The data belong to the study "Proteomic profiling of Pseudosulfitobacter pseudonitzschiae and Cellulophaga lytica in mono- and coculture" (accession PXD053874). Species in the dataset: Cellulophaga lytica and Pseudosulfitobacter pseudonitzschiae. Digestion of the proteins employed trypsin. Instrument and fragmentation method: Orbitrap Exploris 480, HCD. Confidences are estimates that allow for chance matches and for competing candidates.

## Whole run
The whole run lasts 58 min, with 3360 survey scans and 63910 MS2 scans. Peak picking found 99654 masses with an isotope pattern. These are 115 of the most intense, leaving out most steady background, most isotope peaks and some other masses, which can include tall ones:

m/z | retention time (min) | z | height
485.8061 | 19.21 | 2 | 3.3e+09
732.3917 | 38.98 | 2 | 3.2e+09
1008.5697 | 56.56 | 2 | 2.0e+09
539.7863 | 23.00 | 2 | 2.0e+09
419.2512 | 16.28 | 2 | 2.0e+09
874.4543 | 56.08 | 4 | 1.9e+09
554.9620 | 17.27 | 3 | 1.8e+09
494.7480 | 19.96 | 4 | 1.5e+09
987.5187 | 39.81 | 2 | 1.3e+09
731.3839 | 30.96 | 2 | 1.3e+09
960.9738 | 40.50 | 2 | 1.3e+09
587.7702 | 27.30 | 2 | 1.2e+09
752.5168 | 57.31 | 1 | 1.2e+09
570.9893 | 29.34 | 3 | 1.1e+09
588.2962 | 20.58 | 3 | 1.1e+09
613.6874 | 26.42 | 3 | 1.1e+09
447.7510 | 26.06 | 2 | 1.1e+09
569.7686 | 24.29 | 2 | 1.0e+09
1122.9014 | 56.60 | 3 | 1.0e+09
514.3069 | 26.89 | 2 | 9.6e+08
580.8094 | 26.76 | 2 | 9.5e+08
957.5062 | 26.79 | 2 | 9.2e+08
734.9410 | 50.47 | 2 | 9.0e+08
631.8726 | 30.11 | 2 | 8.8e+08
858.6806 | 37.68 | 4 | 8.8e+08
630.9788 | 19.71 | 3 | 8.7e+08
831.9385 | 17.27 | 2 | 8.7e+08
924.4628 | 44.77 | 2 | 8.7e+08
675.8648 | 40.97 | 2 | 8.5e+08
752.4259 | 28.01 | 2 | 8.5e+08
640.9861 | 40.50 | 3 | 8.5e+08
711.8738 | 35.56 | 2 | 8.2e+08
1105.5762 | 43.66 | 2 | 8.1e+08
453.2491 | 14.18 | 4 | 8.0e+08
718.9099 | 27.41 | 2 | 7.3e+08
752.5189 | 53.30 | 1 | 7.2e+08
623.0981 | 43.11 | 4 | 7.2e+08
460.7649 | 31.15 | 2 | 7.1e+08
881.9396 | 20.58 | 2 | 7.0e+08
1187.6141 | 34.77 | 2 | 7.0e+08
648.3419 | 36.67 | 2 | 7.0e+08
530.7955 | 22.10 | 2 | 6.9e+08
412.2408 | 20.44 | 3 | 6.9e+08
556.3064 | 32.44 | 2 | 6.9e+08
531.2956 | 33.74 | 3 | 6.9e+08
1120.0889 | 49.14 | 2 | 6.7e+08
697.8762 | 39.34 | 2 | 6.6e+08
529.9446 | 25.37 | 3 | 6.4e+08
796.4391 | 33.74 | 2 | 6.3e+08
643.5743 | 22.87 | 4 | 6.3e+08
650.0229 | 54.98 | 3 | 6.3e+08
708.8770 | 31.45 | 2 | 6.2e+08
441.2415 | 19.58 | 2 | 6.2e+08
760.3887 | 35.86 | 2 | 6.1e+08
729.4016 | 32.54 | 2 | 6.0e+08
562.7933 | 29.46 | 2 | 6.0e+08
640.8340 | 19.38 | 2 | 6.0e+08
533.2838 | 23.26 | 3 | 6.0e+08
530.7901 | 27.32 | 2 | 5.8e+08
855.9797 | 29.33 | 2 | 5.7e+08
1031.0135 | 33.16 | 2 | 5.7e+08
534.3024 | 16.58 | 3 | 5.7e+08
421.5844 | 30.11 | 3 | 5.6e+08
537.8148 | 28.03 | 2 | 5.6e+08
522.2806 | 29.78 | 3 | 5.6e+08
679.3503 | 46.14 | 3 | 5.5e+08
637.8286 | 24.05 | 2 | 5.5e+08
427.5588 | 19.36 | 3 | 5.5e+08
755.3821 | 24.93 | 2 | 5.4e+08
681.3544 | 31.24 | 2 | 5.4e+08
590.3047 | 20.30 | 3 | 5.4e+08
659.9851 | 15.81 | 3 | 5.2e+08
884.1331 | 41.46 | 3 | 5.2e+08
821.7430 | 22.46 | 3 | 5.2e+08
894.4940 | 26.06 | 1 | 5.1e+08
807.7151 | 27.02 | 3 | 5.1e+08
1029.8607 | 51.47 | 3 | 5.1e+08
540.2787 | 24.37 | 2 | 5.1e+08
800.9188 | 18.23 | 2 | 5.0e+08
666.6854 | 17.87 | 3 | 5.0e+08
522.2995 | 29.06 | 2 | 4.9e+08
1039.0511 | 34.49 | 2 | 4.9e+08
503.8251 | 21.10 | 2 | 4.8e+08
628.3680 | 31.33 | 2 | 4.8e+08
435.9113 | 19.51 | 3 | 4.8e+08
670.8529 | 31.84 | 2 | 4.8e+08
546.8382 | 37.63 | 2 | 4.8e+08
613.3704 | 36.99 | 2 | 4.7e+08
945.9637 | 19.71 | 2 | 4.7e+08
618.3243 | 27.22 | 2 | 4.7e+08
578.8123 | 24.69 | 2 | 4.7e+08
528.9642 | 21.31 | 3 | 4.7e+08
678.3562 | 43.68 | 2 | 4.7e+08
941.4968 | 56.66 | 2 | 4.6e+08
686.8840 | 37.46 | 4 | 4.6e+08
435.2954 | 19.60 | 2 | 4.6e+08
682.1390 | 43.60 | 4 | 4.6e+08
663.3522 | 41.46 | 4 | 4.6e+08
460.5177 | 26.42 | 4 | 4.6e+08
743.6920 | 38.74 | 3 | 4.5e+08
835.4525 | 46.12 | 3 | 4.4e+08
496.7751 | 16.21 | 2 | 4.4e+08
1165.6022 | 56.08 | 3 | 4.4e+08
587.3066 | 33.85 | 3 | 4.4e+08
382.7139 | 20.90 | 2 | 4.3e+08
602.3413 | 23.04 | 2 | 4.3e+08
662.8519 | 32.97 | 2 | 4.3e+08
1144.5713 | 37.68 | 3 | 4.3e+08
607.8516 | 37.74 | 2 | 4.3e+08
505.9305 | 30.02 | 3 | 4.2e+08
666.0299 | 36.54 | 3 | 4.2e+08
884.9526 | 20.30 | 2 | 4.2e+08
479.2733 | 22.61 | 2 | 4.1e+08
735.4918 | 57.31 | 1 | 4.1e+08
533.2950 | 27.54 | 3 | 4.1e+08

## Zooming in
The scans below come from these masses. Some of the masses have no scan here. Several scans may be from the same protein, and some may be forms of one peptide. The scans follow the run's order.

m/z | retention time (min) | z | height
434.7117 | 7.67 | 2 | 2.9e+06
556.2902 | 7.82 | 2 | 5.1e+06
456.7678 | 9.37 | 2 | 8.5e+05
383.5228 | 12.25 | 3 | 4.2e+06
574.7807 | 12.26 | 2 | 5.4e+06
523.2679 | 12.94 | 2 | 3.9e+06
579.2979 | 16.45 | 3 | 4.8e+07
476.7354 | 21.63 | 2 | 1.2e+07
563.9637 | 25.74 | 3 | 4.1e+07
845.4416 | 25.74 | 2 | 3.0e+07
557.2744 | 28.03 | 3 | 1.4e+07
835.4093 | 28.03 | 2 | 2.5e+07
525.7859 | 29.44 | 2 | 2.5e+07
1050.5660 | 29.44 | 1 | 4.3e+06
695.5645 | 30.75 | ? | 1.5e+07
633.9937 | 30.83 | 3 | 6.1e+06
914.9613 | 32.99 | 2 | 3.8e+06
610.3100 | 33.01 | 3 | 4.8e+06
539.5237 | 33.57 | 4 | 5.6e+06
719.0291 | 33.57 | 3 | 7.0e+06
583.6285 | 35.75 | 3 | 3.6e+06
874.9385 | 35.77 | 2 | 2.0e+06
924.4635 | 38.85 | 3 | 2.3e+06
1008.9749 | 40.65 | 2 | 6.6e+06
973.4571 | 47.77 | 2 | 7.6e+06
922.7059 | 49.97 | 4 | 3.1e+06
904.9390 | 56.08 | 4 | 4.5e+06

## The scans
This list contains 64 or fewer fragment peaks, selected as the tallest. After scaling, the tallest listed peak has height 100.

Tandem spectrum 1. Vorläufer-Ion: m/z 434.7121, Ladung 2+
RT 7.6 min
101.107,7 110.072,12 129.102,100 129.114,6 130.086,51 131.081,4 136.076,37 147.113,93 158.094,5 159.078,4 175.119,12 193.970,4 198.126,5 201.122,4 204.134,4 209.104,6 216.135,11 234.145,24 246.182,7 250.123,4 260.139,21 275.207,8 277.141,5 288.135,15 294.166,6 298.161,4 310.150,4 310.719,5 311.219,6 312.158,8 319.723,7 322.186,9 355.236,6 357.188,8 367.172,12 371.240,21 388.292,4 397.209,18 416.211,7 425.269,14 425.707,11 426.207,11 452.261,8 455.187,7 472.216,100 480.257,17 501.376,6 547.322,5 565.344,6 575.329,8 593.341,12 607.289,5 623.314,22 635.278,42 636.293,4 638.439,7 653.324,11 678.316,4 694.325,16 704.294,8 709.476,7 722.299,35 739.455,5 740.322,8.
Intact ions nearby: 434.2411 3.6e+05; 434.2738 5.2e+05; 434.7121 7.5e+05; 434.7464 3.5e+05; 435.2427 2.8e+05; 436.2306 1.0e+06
Explained peaks:
147.11: y1 +K
234.15: y2 +S
397.21: y3 +Y
357.19: b3 +RAE
472.22: b4 +D
635.28: b5 +Y
129.10: y1-H2O
130.09: y1-NH3
216.14: y2-H2O
455.19: b4-NH3
704.29: b6-H2O
129.11: a1
425.71: p-H2O^2
101.11: imm(K)
136.08: imm(Y)
426.21: p-H2O^2 iso1
Possible identities:
- RAEDYSK [more likely than not]
Source protein: Proline--tRNA ligase (proS, F0RGD6), if the peptide is right

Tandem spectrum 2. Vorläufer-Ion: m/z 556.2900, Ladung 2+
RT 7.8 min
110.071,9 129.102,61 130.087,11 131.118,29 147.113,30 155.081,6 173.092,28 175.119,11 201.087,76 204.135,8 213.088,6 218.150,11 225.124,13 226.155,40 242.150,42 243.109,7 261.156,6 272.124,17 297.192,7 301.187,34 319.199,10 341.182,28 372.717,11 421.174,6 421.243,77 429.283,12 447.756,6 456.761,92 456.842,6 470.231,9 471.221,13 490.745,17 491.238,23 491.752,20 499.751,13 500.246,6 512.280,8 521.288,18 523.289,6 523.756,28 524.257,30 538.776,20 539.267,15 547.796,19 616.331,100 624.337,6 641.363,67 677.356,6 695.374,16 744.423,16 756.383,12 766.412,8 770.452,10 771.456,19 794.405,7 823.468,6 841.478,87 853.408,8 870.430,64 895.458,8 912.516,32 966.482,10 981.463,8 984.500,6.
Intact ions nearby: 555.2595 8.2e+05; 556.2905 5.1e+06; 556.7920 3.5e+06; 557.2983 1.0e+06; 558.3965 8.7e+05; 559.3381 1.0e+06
Explained peaks:
147.11: y1 +K
204.14: y2 +G
301.19: y3 +P
429.28: y4 +K
641.36: y6 +PD
756.38: y7 +D
870.43: y8 +N
499.75: y9^2 +Q
242.15: b2 +LQ
471.22: b4 +ND
129.10: y1-H2O
130.09: y1-NH3
624.34: y6-NH3
853.41: y8-NH3
981.46: y9-NH3
490.75: y9-H2O^2
491.24: y9-NH3^2
225.12: b2-NH3
341.18: internal PDK
Possible identities:
- LQNDPDKPGK [almost certain]
Source protein: Proline--tRNA ligase (proS, F0RGD6)
Probably co-isolated: AEAPKPAETAK [z=2] - b2 201.09, y2 218.15, b3 272.12, y3 319.20, y6 616.33, y7 744.42, b8 794.41, y8 841.48, b9 895.46, y9 912.52

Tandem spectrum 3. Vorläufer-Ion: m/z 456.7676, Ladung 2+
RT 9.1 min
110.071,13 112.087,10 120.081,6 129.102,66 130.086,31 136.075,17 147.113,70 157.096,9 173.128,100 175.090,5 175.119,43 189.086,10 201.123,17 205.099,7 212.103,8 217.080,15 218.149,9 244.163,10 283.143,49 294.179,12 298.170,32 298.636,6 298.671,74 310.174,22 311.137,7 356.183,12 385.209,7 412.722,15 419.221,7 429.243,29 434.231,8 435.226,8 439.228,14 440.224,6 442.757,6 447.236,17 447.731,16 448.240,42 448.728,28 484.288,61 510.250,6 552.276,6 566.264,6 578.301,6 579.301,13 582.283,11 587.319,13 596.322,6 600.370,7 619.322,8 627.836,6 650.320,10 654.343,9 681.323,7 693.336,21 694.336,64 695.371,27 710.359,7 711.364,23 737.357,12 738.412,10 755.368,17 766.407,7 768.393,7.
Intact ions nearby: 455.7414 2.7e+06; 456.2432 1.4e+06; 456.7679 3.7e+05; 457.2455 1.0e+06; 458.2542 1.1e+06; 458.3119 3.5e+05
Explained peaks:
147.11: y1 +K
218.15: y2 +A
429.24: y4 +PN
484.29: b4
695.37: b6 +PN
766.41: b7 +A
129.10: y1-H2O
130.09: y1-NH3
201.12: y2-NH3
112.09: imm(R-NH3)
Possible identities:
- LRVDPNAK [more likely than not]
Source protein: Proline--tRNA ligase (proS, F0RGD6), if the peptide is right

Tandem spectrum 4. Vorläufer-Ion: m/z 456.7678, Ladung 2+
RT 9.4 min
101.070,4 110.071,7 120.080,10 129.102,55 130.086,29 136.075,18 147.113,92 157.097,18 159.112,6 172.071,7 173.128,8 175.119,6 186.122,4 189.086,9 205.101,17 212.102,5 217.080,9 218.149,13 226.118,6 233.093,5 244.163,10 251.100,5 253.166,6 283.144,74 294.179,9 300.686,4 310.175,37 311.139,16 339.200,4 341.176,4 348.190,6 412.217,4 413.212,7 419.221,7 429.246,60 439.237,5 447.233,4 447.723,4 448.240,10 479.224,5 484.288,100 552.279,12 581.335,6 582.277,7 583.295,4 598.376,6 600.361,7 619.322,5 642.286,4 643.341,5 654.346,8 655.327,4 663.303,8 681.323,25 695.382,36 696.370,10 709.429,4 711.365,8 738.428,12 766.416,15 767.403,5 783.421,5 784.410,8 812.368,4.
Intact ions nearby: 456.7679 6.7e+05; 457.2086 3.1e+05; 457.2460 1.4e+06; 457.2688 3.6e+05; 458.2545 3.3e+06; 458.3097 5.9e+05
Explained peaks:
147.11: y1 +K
218.15: y2 +A
429.25: y4 +PN
643.34: y6 +VD
484.29: b4
581.34: b5 +P
695.38: b6 +N
348.19: b6^2
766.42: b7 +A
129.10: y1-H2O
130.09: y1-NH3
412.22: y4-NH3
253.17: b2-NH3
738.43: a7
212.10: internal PN
Possible identities:
- LRVDPNAK [almost certain]
Source protein: Proline--tRNA ligase (proS, F0RGD6)

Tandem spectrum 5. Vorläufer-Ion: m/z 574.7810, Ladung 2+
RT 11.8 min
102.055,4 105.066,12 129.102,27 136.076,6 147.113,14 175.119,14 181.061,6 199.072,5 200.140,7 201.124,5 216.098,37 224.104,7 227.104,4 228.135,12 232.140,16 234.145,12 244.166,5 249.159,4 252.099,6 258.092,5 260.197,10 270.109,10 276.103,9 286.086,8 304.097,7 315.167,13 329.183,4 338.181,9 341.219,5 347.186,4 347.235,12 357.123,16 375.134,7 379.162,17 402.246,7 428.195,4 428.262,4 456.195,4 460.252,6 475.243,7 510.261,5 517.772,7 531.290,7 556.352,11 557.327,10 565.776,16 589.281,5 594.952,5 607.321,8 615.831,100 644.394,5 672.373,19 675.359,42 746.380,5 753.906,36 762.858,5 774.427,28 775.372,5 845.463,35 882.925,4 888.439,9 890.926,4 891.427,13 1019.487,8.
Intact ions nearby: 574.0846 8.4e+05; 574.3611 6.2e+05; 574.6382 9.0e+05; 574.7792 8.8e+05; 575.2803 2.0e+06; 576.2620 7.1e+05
Explained peaks:
175.12: y1 +R
338.18: y2 +Y
475.24: y3 +H
675.36: y5 +VT
774.43: y6 +V
845.46: y7 +A
510.26: y8^2 +C[+71.0371]
304.10: b2 +EC[+71.0371]
375.13: b3 +A
286.09: b2-H2O
357.12: b3-H2O
456.20: b4-H2O
102.06: a1
276.10: a2
565.78: p-H2O^2
136.08: imm(Y)
Possible identities:
- EC[+71.0371]AVVTHYR [highly likely]
Source protein: Proline--tRNA ligase (proS, F0RGD6)

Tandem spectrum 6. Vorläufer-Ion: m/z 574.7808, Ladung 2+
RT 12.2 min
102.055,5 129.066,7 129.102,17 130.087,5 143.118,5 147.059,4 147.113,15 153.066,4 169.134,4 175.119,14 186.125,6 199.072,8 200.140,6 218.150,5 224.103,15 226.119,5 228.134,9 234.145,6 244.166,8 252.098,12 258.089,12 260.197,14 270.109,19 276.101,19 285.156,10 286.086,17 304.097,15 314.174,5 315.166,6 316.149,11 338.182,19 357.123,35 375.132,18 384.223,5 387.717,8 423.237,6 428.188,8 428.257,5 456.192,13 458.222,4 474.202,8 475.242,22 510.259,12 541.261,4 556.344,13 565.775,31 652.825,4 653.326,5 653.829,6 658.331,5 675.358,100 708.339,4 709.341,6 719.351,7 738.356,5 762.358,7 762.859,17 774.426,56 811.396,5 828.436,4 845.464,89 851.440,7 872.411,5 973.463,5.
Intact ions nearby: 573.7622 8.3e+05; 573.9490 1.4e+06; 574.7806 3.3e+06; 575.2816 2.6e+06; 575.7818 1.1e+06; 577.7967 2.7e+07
Same precursor as scan 5 and at about the same time. Recurring here: scan 5's b3, y1, y2, y3, y5, y6, y7 and y8^2.
Explained peaks:
175.12: y1 +R
338.18: y2 +Y
475.24: y3 +H
675.36: y5 +VT
774.43: y6 +V
387.72: y6^2
845.46: y7 +A
423.24: y7^2
510.26: y8^2 +C[+71.0371]
304.10: b2 +EC[+71.0371]
375.13: b3 +A
474.20: b4 +V
658.33: y5-NH3
828.44: y7-NH3
286.09: b2-H2O
357.12: b3-H2O
456.19: b4-H2O
102.06: a1
276.10: a2
565.78: p-H2O^2
Possible identities:
- EC[+71.0371]AVVTHYR [highly likely]
Source protein: Proline--tRNA ligase (proS, F0RGD6)

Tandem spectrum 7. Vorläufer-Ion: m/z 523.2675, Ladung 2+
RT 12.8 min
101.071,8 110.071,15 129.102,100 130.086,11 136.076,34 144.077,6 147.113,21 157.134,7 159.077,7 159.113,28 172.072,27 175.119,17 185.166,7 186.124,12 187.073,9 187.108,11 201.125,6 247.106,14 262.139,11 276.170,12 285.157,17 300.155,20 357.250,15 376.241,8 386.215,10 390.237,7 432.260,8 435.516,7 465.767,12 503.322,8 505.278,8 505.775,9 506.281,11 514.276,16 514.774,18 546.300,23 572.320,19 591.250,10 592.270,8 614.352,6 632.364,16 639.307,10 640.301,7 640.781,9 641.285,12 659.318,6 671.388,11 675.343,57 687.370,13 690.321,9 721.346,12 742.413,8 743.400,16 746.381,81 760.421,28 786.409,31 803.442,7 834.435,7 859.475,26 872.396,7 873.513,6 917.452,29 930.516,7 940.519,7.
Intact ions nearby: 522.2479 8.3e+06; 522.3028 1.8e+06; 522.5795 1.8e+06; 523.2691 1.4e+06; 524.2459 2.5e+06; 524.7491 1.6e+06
Explained peaks:
175.12: y1 +R
432.26: y4 +SAV
546.30: y5 +N
675.34: y6 +E
746.38: y7 +A
187.07: b2 +AD
300.16: b3 +L
159.08: a2
Possible identities:
- ADLAENSAVR [almost certain]
Source protein: Proline--tRNA ligase (proS, F0RGD6)
Probably co-isolated: KMDVSVGPGR [z=2] - y4 386.22, y6 572.32, y7 671.39, y8 786.41, y9 917.45

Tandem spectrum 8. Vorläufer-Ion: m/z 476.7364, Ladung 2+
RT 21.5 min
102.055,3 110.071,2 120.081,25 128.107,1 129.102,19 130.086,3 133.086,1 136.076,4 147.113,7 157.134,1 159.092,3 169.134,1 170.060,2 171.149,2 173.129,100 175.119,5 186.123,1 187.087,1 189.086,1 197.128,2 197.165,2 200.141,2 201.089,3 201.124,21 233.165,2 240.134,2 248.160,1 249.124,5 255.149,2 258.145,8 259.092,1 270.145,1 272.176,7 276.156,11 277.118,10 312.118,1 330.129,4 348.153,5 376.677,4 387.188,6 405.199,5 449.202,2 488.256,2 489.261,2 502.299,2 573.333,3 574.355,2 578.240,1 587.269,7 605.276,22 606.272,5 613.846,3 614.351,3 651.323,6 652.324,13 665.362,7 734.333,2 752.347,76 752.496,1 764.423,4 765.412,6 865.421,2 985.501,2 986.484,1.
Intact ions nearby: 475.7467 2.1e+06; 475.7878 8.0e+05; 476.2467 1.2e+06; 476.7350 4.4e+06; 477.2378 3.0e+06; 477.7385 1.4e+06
Explained peaks:
147.11: y1 +K
276.16: y2 +E
405.20: y3 +E
605.28: y5 +EA
752.35: y6 +F
376.68: y6^2
201.12: b2 +SL
129.10: y1-H2O
130.09: y1-NH3
258.15: y2-H2O
387.19: y3-H2O
587.27: y5-H2O
734.33: y6-H2O
173.13: a2
201.09: internal EA
249.12: internal FE-CO
259.09: internal EE
277.12: internal FE
312.12: internal EAE-H2O
330.13: internal EAE
348.15: internal FEA
102.06: imm(E)
120.08: imm(F)
Possible identities:
- SLFEAEEK [almost certain]
Source protein: Proline--tRNA ligase (proS, F0RGD6)

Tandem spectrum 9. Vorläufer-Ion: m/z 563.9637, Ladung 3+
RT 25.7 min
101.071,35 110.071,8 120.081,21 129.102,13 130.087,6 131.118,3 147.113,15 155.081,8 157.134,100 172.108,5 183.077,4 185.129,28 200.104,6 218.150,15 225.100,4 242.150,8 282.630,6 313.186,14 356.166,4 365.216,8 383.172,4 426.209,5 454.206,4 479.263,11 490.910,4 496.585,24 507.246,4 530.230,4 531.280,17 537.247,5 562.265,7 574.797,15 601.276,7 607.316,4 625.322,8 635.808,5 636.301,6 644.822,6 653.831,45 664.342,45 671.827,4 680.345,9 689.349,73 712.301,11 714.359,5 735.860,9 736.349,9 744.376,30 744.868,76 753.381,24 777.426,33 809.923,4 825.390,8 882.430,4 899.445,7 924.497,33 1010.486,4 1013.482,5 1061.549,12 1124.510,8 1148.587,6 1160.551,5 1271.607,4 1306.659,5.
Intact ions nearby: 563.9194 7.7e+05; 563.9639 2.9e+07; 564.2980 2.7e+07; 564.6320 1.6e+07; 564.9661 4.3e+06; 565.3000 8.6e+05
Explained peaks:
147.11: y1 +K
218.15: y2 +A
365.22: y3 +F
479.26: y4 +N
607.32: y5 +Q
664.34: y6 +G
777.43: y7 +L
924.50: y8 +F
1061.55: y9 +H
531.28: y9^2
1148.59: y10 +S
574.80: y10^2
625.32: y11^2 +T
1306.66: y12 +G
653.83: y12^2
689.35: y13^2 +A
753.38: y14^2 +Q
809.92: y15^2 +L
185.13: b2 +AL
313.19: b3 +Q
129.10: y1-H2O
130.09: y1-NH3
644.82: y12-H2O^2
680.35: y13-H2O^2
744.38: y14-H2O^2
744.87: y14-NH3^2
157.13: a2
172.11: internal QA-CO
200.10: internal QA
225.10: internal SH
242.15: internal LQ
101.07: imm(Q)
110.07: imm(H)
120.08: imm(F)
Possible identities:
- ALQAGTSHFLGQNFAK [almost certain]
Source protein: Proline--tRNA ligase (proS, F0RGD6)

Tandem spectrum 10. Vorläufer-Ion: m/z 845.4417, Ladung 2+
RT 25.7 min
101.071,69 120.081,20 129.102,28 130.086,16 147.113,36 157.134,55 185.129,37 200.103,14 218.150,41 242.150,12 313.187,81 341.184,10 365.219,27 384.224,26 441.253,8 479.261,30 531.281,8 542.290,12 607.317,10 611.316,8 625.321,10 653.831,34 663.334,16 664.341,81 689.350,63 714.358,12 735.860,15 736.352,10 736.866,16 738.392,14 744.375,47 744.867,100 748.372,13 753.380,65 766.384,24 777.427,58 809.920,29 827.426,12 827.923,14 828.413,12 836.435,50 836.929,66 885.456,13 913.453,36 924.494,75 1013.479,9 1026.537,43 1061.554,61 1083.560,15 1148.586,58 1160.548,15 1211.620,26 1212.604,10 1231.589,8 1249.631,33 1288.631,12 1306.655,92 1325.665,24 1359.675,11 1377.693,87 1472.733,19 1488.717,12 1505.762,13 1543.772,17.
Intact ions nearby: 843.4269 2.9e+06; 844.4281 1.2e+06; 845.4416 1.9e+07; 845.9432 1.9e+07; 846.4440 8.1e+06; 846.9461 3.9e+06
The same neutral mass as scan 9, in a different charge state and at about the same time. Shared peaks include that scan's y9^2, y10, y11^2, y12, y12^2, y13^2, y14^2 and y15^2.
Explained peaks:
147.11: y1 +K
218.15: y2 +A
365.22: y3 +F
479.26: y4 +N
607.32: y5 +Q
664.34: y6 +G
777.43: y7 +L
924.49: y8 +F
1061.55: y9 +H
531.28: y9^2
1148.59: y10 +S
1249.63: y11 +T
625.32: y11^2
1306.66: y12 +G
653.83: y12^2
1377.69: y13 +A
689.35: y13^2
1505.76: y14 +Q
753.38: y14^2
809.92: y15^2 +L
185.13: b2 +AL
313.19: b3 +Q
384.22: b4 +A
542.29: b6 +GT
766.38: b8 +SH
913.45: b9 +F
1026.54: b10 +L
1083.56: b11 +G
1211.62: b12 +Q
1325.67: b13 +N
663.33: b13^2
1472.73: b14 +F
736.87: b14^2
1543.77: b15 +A
129.10: y1-H2O
130.09: y1-NH3
1359.68: y13-H2O
1488.72: y14-NH3
744.38: y14-H2O^2
744.87: y14-NH3^2
611.32: b7-H2O
748.37: b8-H2O
157.13: a2
738.39: a8
885.46: a9
836.44: p-H2O^2
836.93: p-NH3^2
200.10: internal QA
242.15: internal LQ
101.07: imm(Q)
120.08: imm(F)
Possible identities:
- ALQAGTSHFLGQNFAK [almost certain]
Source protein: Proline--tRNA ligase (proS, F0RGD6)

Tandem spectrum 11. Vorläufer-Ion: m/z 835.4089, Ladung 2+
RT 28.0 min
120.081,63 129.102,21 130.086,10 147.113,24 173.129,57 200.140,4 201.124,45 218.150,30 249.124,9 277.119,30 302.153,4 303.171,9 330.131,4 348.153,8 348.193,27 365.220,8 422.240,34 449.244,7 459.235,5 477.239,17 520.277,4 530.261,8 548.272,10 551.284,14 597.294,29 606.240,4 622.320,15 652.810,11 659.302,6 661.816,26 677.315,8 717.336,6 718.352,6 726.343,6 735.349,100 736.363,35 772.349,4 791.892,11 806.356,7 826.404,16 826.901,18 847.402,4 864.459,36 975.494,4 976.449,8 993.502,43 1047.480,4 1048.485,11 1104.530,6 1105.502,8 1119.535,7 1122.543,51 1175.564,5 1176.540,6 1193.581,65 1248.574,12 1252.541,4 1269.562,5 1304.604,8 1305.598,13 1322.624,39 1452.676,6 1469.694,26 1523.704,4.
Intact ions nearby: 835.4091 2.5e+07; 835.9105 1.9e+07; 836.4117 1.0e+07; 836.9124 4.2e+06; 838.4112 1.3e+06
Relative to scan 8, the neutral mass is about 717.35 Da heavier. Recurring here: that scan's b2 and y1. Shifted by that mass, divided by the ion's charge: scan 8's y2 to 993.50 (y9 here), y3 to 1122.54 (y10 here), y5 to 1322.62 (y12 here), y6 to 1469.69 (y13 here), y6^2 to 735.35 (y13^2 here).
Explained peaks:
147.11: y1 +K
218.15: y2 +A
365.22: y3 +F
422.24: y4 +G
551.28: y5 +E
622.32: y6 +A
736.36: y7 +N
864.46: y8 +K
993.50: y9 +E
1122.54: y10 +E
1193.58: y11 +A
597.29: y11^2
1322.62: y12 +E
661.82: y12^2
1469.69: y13 +F
735.35: y13^2
791.89: y14^2 +L
201.12: b2 +SL
348.19: b3 +F
477.24: b4 +E
548.27: b5 +A
677.32: b6 +E
806.36: b7 +E
1119.54: b10 +KNA
1248.57: b11 +E
1305.60: b12 +G
1452.68: b13 +F
1523.70: b14 +A
129.10: y1-H2O
130.09: y1-NH3
200.14: y2-H2O
718.35: y7-H2O
975.49: y9-H2O
1104.53: y10-H2O
1175.56: y11-H2O
1304.60: y12-H2O
652.81: y12-H2O^2
726.34: y13-H2O^2
530.26: b5-H2O
659.30: b6-H2O
173.13: a2
449.24: a4
520.28: a5
826.40: p-H2O^2
826.90: p-NH3^2
249.12: internal FE-CO
277.12: internal FE
330.13: internal EAE
348.15: internal FEA
120.08: imm(F)
Possible identities:
- SLFEAEEKNAEGFAK [almost certain]
Source protein: Proline--tRNA ligase (proS, F0RGD6)

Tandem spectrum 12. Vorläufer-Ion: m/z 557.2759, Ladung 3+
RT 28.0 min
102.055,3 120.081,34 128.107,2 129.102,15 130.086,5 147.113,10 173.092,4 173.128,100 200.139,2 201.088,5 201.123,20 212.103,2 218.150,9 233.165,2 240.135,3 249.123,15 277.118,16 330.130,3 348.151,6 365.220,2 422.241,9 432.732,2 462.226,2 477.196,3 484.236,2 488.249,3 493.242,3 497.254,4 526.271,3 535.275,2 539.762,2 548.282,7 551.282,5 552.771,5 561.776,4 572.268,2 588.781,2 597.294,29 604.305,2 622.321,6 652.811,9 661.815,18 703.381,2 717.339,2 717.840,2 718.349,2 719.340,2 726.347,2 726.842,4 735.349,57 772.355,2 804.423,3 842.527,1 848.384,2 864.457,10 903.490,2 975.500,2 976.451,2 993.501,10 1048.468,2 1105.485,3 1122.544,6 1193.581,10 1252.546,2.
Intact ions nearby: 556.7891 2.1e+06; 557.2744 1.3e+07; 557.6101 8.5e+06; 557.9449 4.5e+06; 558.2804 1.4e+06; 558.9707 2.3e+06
Same neutral mass as scan 11, at another charge and at about the same time. Shared peaks include that scan's y6, y8, y9, y10, y11, y11^2, y12^2 and y13^2.
Explained peaks:
147.11: y1 +K
218.15: y2 +A
365.22: y3 +F
422.24: y4 +G
551.28: y5 +E
622.32: y6 +A
864.46: y8 +KN
432.73: y8^2
993.50: y9 +E
497.25: y9^2
1122.54: y10 +E
561.78: y10^2
1193.58: y11 +A
597.29: y11^2
661.82: y12^2 +E
735.35: y13^2 +F
201.12: b2 +SL
726.84: b13^2
129.10: y1-H2O
130.09: y1-NH3
200.14: y2-H2O
604.31: y6-H2O
718.35: y7-H2O
719.34: y7-NH3
488.25: y9-H2O^2
552.77: y10-H2O^2
588.78: y11-NH3^2
652.81: y12-H2O^2
726.35: y13-H2O^2
173.13: a2
173.09: internal EA-CO
201.09: internal EA
249.12: internal FE-CO
277.12: internal FE
330.13: internal EAE
477.20: internal FEAE
102.06: imm(E)
120.08: imm(F)
Possible identities:
- SLFEAEEKNAEGFAK [almost certain]
Source protein: Proline--tRNA ligase (proS, F0RGD6)

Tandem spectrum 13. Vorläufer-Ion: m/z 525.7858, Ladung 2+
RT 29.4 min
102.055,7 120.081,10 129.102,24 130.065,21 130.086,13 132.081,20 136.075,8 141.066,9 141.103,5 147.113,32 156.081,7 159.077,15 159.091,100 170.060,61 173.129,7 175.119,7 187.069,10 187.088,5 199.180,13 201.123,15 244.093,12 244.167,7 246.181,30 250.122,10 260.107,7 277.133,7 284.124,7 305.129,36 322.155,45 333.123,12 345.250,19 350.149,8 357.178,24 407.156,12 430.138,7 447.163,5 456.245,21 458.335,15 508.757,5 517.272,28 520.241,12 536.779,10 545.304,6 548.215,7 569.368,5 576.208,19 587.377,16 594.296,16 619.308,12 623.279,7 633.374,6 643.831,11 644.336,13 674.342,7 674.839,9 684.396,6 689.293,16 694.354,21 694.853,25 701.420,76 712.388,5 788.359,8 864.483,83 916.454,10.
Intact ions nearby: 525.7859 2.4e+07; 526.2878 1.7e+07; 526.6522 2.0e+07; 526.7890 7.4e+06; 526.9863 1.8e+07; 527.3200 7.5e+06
Explained peaks:
147.11: y1 +K
246.18: y2 +V
345.25: y3 +V
458.34: y4 +L
587.38: y5 +E
701.42: y6 +N
864.48: y7 +Y
350.15: b2 +WY
129.10: y1-H2O
130.09: y1-NH3
569.37: y5-H2O
684.40: y6-NH3
447.16: b3-NH3
576.21: b4-NH3
689.29: b5-NH3
788.36: b6-NH3
322.16: a2
517.27: p-NH3^2
244.09: internal NE
357.18: internal NEL
407.16: internal YNE
456.25: internal NELV
520.24: internal YNEL
102.06: imm(E)
136.08: imm(Y)
159.09: imm(W)
Possible identities:
- WYNELVVK [almost certain]
Source protein: Proline--tRNA ligase (proS, F0RGD6)

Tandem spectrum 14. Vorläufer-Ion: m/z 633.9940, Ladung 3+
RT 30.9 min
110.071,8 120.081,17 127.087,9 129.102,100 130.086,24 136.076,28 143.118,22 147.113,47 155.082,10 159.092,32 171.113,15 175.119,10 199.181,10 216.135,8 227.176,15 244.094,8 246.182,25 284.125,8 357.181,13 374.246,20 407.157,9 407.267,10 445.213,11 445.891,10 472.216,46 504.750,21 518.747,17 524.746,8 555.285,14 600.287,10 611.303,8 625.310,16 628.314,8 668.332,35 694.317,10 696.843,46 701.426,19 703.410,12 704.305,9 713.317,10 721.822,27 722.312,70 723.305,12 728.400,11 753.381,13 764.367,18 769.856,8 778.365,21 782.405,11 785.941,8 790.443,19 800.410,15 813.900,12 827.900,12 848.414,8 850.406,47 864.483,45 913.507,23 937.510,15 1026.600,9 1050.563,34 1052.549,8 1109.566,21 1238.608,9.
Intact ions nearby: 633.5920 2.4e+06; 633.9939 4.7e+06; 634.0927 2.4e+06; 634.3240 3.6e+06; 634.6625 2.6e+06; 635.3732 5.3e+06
Compared with scan 13, the neutral mass is about 849.40 Da heavier. Shared peaks include that scan's y1, y2, y6 and y7.
Explained peaks:
147.11: y1 +K
246.18: y2 +V
701.43: y6
864.48: y7 +Y
1050.56: y8 +W
472.22: b4
722.31: b6 +YS
850.41: b7 +K
518.75: b8^2 +W
721.82: b11^2 +YNE
778.37: b12^2 +L
827.90: b13^2 +V
129.10: y1-H2O
130.09: y1-NH3
704.31: b6-H2O
769.86: b12-NH3^2
694.32: a6
628.31: p-NH3^3
216.14: internal SK
244.09: internal NE
407.16: internal YNE
136.08: imm(Y)
159.09: imm(W)
Possible identities:
- RAEDYSKWYNELVVK [almost certain]
Source protein: Proline--tRNA ligase (proS, F0RGD6)

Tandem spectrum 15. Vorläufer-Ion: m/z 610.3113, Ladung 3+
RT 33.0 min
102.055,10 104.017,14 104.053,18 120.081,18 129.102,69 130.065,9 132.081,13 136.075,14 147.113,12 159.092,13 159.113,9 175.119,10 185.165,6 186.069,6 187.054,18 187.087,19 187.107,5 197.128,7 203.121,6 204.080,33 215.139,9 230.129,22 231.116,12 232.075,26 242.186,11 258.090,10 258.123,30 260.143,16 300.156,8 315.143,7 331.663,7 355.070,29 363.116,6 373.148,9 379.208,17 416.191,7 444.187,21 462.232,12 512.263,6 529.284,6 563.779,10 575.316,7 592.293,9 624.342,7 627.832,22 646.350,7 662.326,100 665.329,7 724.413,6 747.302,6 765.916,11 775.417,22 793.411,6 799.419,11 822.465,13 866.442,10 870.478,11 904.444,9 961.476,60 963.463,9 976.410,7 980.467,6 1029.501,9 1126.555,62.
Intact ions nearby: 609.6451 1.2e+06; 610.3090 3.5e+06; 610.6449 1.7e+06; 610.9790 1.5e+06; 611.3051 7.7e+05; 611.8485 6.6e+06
Explained peaks:
147.11: y1 +K
462.23: y3 +WE
575.32: y4 +I
646.35: y5 +A
866.44: y7 +GY
1029.50: y8 +Y
1126.56: y9 +P
563.78: y9^2
627.83: y10^2 +K
799.42: y13^2 +MVI
232.08: b2 +GC[+71.0371]
363.12: b3 +M
963.46: b8
592.29: b10^2 +GY
129.10: y1-H2O
204.08: a2
665.33: internal PYGYAI
102.06: imm(E)
104.05: imm(M)
136.08: imm(Y)
159.09: imm(W)
Possible identities:
- GC[+71.0371]MVIKPYGYAIWEK [highly likely]
Source protein: Proline--tRNA ligase (proS, F0RGD6)

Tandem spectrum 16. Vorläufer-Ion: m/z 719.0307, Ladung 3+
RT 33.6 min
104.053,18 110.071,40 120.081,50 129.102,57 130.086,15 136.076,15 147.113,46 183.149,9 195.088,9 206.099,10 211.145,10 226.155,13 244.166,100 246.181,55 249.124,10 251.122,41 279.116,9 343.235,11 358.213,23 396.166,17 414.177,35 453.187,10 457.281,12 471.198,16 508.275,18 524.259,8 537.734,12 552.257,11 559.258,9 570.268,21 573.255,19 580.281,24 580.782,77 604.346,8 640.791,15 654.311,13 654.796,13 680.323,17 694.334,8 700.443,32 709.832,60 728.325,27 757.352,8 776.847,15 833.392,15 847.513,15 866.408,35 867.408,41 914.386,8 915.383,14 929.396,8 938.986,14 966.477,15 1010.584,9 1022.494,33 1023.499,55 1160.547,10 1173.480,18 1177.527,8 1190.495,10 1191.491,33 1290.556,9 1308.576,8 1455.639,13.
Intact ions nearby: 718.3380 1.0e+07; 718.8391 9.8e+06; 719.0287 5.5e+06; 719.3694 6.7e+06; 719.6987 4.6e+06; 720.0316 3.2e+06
Explained peaks:
147.11: y1 +K
244.17: y2 +P
343.24: y3 +V
700.44: y6 +PLF
847.51: y7 +F
1010.58: y8 +Y
938.99: y16^2
279.12: b2 +MF
694.33: b6
537.73: b9^2 +HEN
573.26: b10^2 +A
1308.58: b11 +Y
654.80: b11^2
1455.64: b12 +F
728.33: b12^2
776.85: b13^2 +P
833.39: b14^2 +L
129.10: y1-H2O
130.09: y1-NH3
226.16: y2-H2O
866.41: y15-NH3^2
1290.56: b11-H2O
251.12: a2
183.15: internal PL-CO
195.09: internal GH
211.15: internal PL
358.21: internal FPL
457.28: internal PLFV
104.05: imm(M)
110.07: imm(H)
120.08: imm(F)
136.08: imm(Y)
Possible identities:
- MFKETGHENAYFPLFVPK [almost certain]
Source protein: Proline--tRNA ligase (proS, F0RGD6)
Probably co-isolated: EFHGVWGDFDVK [z=2] - y2 246.18, b3 414.18, b4 471.20, y4 508.28, b5 570.27, y6 680.32, y9 1022.49, b10 1190.50

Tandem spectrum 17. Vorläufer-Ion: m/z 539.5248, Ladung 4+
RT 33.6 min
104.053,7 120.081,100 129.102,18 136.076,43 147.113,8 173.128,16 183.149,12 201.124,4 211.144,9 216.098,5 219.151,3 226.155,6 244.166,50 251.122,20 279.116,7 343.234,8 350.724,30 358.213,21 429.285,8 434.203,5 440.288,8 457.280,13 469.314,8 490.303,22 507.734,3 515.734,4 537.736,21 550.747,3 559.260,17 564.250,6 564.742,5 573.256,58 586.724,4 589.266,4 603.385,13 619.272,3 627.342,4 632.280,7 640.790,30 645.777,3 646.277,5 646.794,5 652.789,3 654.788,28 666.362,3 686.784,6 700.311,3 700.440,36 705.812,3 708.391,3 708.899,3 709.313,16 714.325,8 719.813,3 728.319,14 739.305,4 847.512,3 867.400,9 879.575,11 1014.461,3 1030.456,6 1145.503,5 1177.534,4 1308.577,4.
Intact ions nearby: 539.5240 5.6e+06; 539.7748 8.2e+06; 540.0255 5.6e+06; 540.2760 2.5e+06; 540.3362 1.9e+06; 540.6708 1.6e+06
The same neutral mass as scan 16, in a different charge state and at about the same time. The peaks in common include scan 16's b11, b11^2, b12^2, y1, y2, y3, y6 and y7.
Explained peaks:
147.11: y1 +K
244.17: y2 +P
343.23: y3 +V
490.30: y4 +F
603.39: y5 +L
700.44: y6 +P
350.72: y6^2
847.51: y7 +F
279.12: b2 +MF
537.74: b9^2
1145.50: b10 +A
573.26: b10^2
1308.58: b11 +Y
654.79: b11^2
728.32: b12^2 +F
129.10: y1-H2O
226.16: y2-H2O
564.25: b10-H2O^2
564.74: b10-NH3^2
645.78: b11-H2O^2
646.28: b11-NH3^2
719.81: b12-NH3^2
251.12: a2
183.15: internal PL-CO
211.14: internal PL
358.21: internal FPL
457.28: internal PLFV
104.05: imm(M)
120.08: imm(F)
136.08: imm(Y)
Possible identities:
- MFKETGHENAYFPLFVPK [almost certain]
Source protein: Proline--tRNA ligase (proS, F0RGD6)

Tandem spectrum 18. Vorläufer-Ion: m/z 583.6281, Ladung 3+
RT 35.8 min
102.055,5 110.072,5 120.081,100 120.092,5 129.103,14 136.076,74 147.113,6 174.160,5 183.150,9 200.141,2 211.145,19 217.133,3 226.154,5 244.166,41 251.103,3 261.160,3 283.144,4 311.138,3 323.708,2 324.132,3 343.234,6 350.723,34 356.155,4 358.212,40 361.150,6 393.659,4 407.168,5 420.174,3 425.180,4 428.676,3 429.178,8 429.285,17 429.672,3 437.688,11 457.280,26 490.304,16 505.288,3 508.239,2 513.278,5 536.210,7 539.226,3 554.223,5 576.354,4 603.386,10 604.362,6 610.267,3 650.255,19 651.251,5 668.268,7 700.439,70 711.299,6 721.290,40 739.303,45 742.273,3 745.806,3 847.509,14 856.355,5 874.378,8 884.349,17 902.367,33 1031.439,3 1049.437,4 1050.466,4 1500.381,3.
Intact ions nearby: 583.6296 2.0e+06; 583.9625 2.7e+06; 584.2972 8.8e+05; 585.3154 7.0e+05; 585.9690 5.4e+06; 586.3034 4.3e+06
Compared with scan 17, the neutral mass is about 406.21 Da lighter. Recurring here: scan 17's y1, y2, y3, y4, y5, y6, y6^2 and y7. Shifted by that mass: scan 17's b10 to 739.30 (b7 here), b11 to 902.37 (b8 here).
Explained peaks:
147.11: y1 +K
244.17: y2 +P
343.23: y3 +V
490.30: y4 +F
603.39: y5 +L
700.44: y6 +P
350.72: y6^2
847.51: y7 +F
425.18: b4
554.22: b5 +E
668.27: b6 +N
739.30: b7 +A
902.37: b8 +Y
1049.44: b9 +F
129.10: y1-H2O
226.15: y2-H2O
407.17: b4-H2O
536.21: b5-H2O
650.26: b6-H2O
721.29: b7-H2O
361.15: b7-H2O^2
884.35: b8-H2O
102.06: a1
183.15: internal PL-CO
211.15: internal PL
261.16: internal LF
283.14: internal YF-CO
311.14: internal YF
324.13: internal GHE
358.21: internal FPL
457.28: internal PLFV
110.07: imm(H)
120.08: imm(F)
136.08: imm(Y)
Possible identities:
- ETGHENAYFPLFVPK [almost certain]
Source protein: Proline--tRNA ligase (proS, F0RGD6)

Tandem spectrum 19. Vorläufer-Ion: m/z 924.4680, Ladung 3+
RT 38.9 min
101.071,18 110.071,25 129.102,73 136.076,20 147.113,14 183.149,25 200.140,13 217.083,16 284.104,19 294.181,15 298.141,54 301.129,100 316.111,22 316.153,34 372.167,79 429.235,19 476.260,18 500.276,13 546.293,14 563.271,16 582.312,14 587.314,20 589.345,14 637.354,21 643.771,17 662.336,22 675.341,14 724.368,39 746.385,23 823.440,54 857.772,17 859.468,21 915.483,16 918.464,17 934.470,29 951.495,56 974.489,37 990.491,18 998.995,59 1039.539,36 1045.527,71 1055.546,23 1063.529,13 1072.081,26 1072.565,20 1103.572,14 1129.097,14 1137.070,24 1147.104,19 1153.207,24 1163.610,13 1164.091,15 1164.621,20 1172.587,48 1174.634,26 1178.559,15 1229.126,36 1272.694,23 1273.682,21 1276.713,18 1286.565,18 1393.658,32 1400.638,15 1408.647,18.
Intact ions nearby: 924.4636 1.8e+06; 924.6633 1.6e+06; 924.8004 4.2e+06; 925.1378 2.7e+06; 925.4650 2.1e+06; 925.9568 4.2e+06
Explained peaks:
546.29: y5
675.34: y6 +E
746.39: y7 +A
859.47: y8 +L
974.49: y9 +D
1045.53: y10 +A
587.31: y11^2 +K
1272.69: y12 +V
316.11: b3 +AED
643.77: b10^2
918.46: p-NH3^3
136.08: imm(Y)
Possible identities:
- AEDYSKWYNELVVKADLAENSAVR picked at isotope +1 [more likely than not]
- AEDYSKWYN[Deamidated]ELVVKADLAENSAVR [less likely]
Source protein: Proline--tRNA ligase (proS, F0RGD6)

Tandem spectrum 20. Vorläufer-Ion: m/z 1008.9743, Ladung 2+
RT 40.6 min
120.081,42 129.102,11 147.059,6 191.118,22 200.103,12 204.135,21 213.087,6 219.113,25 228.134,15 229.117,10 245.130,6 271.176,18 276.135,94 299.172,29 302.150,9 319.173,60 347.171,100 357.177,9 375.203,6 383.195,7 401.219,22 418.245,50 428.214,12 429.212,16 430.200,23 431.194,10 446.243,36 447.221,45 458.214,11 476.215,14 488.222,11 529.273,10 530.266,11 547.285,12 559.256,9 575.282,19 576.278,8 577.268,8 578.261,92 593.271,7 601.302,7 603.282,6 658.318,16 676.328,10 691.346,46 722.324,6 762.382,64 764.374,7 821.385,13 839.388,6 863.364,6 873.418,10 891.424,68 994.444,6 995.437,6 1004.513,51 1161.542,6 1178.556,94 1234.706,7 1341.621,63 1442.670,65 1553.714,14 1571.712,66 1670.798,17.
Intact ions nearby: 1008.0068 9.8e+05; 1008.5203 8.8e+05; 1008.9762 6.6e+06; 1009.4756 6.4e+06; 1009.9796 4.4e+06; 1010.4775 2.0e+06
Explained peaks:
204.14: y2 +GK
447.22: y4 +QD
578.26: y5 +M
691.35: y6 +L
762.38: y7 +A
891.42: y8 +E
1004.51: y9 +I
1178.56: y10 +C[+71.0371]
1341.62: y11 +Y
1442.67: y12 +T
1571.71: y13 +E
219.11: b2 +FA
276.14: b3 +G
347.17: b4 +A
446.24: b5 +V
575.28: b6 +E
676.33: b7 +T
839.39: b8 +Y
129.10: y1-H2O
429.21: y4-H2O
873.42: y8-H2O
658.32: b7-H2O
821.39: b8-H2O
995.44: b9-H2O
191.12: a2
418.25: a5
547.29: a6
200.10: internal AGA
228.13: internal GAV
229.12: internal VE
245.13: internal LM
299.17: internal AGAV
357.18: internal GAVE
488.22: internal C[+71.0371]IEA
120.08: imm(F)
Possible identities:
- FAGAVETYC[+71.0371]IEALMQDGK [highly likely]
Source protein: Proline--tRNA ligase (proS, F0RGD6)

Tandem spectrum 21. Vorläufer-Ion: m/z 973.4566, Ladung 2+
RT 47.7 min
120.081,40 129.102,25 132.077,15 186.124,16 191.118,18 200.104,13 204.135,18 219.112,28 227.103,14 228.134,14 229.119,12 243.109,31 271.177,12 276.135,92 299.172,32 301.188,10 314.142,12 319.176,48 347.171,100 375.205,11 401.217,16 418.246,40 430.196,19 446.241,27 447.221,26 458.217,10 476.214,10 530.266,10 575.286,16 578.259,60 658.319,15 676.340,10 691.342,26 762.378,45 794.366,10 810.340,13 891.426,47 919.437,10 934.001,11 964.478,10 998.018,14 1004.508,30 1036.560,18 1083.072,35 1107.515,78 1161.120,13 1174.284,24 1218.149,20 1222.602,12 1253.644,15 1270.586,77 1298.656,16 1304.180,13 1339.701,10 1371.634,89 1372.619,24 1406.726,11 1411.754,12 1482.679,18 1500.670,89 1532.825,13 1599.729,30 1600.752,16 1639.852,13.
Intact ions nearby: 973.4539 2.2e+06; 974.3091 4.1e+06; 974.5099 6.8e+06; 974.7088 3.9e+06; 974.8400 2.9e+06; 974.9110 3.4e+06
Against scan 20, this peptide measures about 71.04 Da lighter. Shared peaks include scan 20's b7, y2, y4, y5, y6, y7, y8 and y9. Moved by the same mass: that scan's y10 to 1107.52, y11 to 1270.59, y12 to 1371.63, y13 to 1500.67.
Explained peaks:
204.14: y2 +GK
447.22: y4 +QD
578.26: y5 +M
691.34: y6 +L
762.38: y7 +A
891.43: y8 +E
1004.51: y9 +I
1107.52: y10 +C
1270.59: y11 +Y
1371.63: y12 +T
1500.67: y13 +E
1599.73: y14 +V
219.11: b2 +FA
276.14: b3 +G
347.17: b4 +A
446.24: b5 +V
575.29: b6 +E
676.34: b7 +T
129.10: y1-H2O
186.12: y2-H2O
430.20: y4-NH3
1482.68: y13-H2O
658.32: b7-H2O
191.12: a2
319.18: a4
418.25: a5
200.10: internal AGA
228.13: internal GAV
229.12: internal VE
299.17: internal AGAV
120.08: imm(F)
Possible identities:
- FAGAVETYCIEALMQDGK [highly likely]
Source protein: Proline--tRNA ligase (proS, F0RGD6)

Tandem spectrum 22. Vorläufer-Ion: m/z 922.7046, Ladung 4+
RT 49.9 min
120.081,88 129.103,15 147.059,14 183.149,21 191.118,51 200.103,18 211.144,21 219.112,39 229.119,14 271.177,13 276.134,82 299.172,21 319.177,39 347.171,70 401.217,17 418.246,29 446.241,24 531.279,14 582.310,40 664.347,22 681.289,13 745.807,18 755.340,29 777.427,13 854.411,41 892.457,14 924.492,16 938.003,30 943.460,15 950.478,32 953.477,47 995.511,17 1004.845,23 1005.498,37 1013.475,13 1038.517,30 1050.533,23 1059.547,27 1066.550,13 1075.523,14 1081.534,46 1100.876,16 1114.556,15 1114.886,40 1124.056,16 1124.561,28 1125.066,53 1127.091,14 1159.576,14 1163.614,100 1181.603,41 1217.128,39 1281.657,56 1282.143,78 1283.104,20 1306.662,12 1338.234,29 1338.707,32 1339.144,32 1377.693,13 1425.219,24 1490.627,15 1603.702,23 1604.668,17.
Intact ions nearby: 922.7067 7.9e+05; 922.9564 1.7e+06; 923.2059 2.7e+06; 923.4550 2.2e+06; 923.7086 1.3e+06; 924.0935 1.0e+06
Relative to scan 20, the neutral mass is about 1670.86 Da heavier. Shared peaks include scan 20's b2, b3, b4 and b5.
Explained peaks:
664.35: y6
777.43: y7 +L
924.49: y8 +F
531.28: y9^2 +H
1306.66: y12 +GTS
1377.69: y13 +A
938.00: y18^2
995.51: y19^2 +D
1059.55: y20^2 +Q
1125.07: y21^2 +M
1181.60: y22^2 +L
1217.13: y23^2 +A
1281.66: y24^2 +E
892.46: y25^3 +I
1425.22: y26^2 +C[+71.0371]
950.48: y26^3
1004.85: y27^3 +Y
1038.52: y28^3 +T
1081.53: y29^3 +E
1114.56: y30^3 +V
219.11: b2 +FA
276.13: b3 +G
347.17: b4 +A
446.24: b5 +V
129.10: y1-H2O
1050.53: y20-H2O^2
191.12: a2
319.18: a4
418.25: a5
200.10: internal QA
229.12: internal VE
299.17: internal LGQ
120.08: imm(F)
1114.89: y30^3 iso1
Possible identities:
- FAGAVETYC[+71.0371]IEALMQDGKALQAGTSHFLGQNFAK [highly likely]
Source protein: Proline--tRNA ligase (proS, F0RGD6)

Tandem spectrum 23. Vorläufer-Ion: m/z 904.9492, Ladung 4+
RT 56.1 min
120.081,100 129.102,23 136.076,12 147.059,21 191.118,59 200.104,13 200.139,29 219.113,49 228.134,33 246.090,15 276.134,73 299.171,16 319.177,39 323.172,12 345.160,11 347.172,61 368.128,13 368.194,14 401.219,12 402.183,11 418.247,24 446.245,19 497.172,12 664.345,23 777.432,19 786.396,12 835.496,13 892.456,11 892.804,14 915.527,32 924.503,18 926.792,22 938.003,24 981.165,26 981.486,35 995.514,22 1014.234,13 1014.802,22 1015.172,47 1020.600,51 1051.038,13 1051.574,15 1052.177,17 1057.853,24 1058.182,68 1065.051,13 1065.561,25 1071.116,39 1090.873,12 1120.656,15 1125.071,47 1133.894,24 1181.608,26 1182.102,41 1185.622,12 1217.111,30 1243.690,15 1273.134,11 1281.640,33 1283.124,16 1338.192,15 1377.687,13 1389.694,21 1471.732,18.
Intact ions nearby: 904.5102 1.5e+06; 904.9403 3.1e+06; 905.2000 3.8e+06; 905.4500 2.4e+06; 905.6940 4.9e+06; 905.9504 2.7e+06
Relative to scan 22, this peptide measures about 71.02 Da lighter. Recurring here: scan 22's y13, y18^2, y19^2, y21^2, y22^2, y23^2, y24^2 and y25^3. Moved by the same mass, divided by the ion's charge: that scan's y26^2 to 1389.69, y26^3 to 926.79, y27^3 to 981.17, y29^3 to 1057.85, y30^3 to 1090.87.
Explained peaks:
664.35: y6
777.43: y7 +L
924.50: y8 +F
1377.69: y13
938.00: y18^2
995.51: y19^2 +D
1125.07: y21^2 +MQ
1181.61: y22^2 +L
1217.11: y23^2 +A
1281.64: y24^2 +E
1338.19: y25^2 +I
892.46: y25^3
1389.69: y26^2 +C
926.79: y26^3
981.17: y27^3 +Y
1057.85: y29^3 +ET
1090.87: y30^3 +V
219.11: b2 +FA
276.13: b3 +G
347.17: b4 +A
446.25: b5 +V
1133.89: b32^3
129.10: y1-H2O
200.14: y2-H2O
1051.04: y20-NH3^2
1273.13: y24-NH3^2
191.12: a2
319.18: a4
418.25: a5
200.10: internal QA
228.13: internal GAV
299.17: internal LGQ
368.13: internal TYC
497.17: internal ETYC
120.08: imm(F)
136.08: imm(Y)
1058.18: y29^3 iso1
1182.10: y22^2 iso1
Possible identities:
- FAGAVETYCIEALMQDGKALQAGTSHFLGQNFAK [highly likely]
Source protein: Proline--tRNA ligase (proS, F0RGD6)

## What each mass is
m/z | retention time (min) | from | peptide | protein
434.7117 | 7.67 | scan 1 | RAEDYSK (uncertain) | proS, if the peptide is right
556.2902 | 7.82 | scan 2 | LQNDPDKPGK | proS
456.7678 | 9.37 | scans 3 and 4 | LRVDPNAK | proS
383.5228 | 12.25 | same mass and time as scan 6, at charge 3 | EC[+71.0371]AVVTHYR | proS
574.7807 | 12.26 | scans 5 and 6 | EC[+71.0371]AVVTHYR | proS
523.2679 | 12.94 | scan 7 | ADLAENSAVR | proS
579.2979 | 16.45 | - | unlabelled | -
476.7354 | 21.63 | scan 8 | SLFEAEEK | proS
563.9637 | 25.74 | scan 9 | ALQAGTSHFLGQNFAK | proS
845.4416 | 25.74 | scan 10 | ALQAGTSHFLGQNFAK | proS
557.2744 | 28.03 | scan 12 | SLFEAEEKNAEGFAK | proS
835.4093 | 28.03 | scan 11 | SLFEAEEKNAEGFAK | proS
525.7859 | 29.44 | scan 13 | WYNELVVK | proS
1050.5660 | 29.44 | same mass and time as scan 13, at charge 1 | WYNELVVK | proS
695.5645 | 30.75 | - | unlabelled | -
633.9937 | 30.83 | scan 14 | RAEDYSKWYNELVVK | proS
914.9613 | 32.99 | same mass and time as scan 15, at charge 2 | GC[+71.0371]MVIKPYGYAIWEK | proS
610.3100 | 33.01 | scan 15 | GC[+71.0371]MVIKPYGYAIWEK | proS
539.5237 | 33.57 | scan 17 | MFKETGHENAYFPLFVPK | proS
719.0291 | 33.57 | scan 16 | MFKETGHENAYFPLFVPK | proS
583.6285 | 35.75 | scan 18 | ETGHENAYFPLFVPK | proS
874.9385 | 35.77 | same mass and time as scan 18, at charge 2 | ETGHENAYFPLFVPK | proS
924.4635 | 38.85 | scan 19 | AEDYSKWYNELVVKADLAENSAVR picked at isotope +1 (uncertain) | proS
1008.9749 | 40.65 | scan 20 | FAGAVETYC[+71.0371]IEALMQDGK | proS
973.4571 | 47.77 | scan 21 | FAGAVETYCIEALMQDGK | proS
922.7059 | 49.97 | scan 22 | FAGAVETYC[+71.0371]IEALMQDGKALQAGTSHFLGQNFAK | proS
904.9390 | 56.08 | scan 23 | FAGAVETYCIEALMQDGKALQAGTSHFLGQNFAK | proS

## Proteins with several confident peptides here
- Scans 2, 4, 5, 6, 7, 8, 9, 10, 11, 12, 13, 14, 15, 16, 17, 18, 19, 20, 21, 22 and 23: 15 peptides of Proline--tRNA ligase (proS, F0RGD6). These scans cover residues 8-47, 55-114 and 218-251 of its 492 residues. Scans 1 and 3 may belong here too.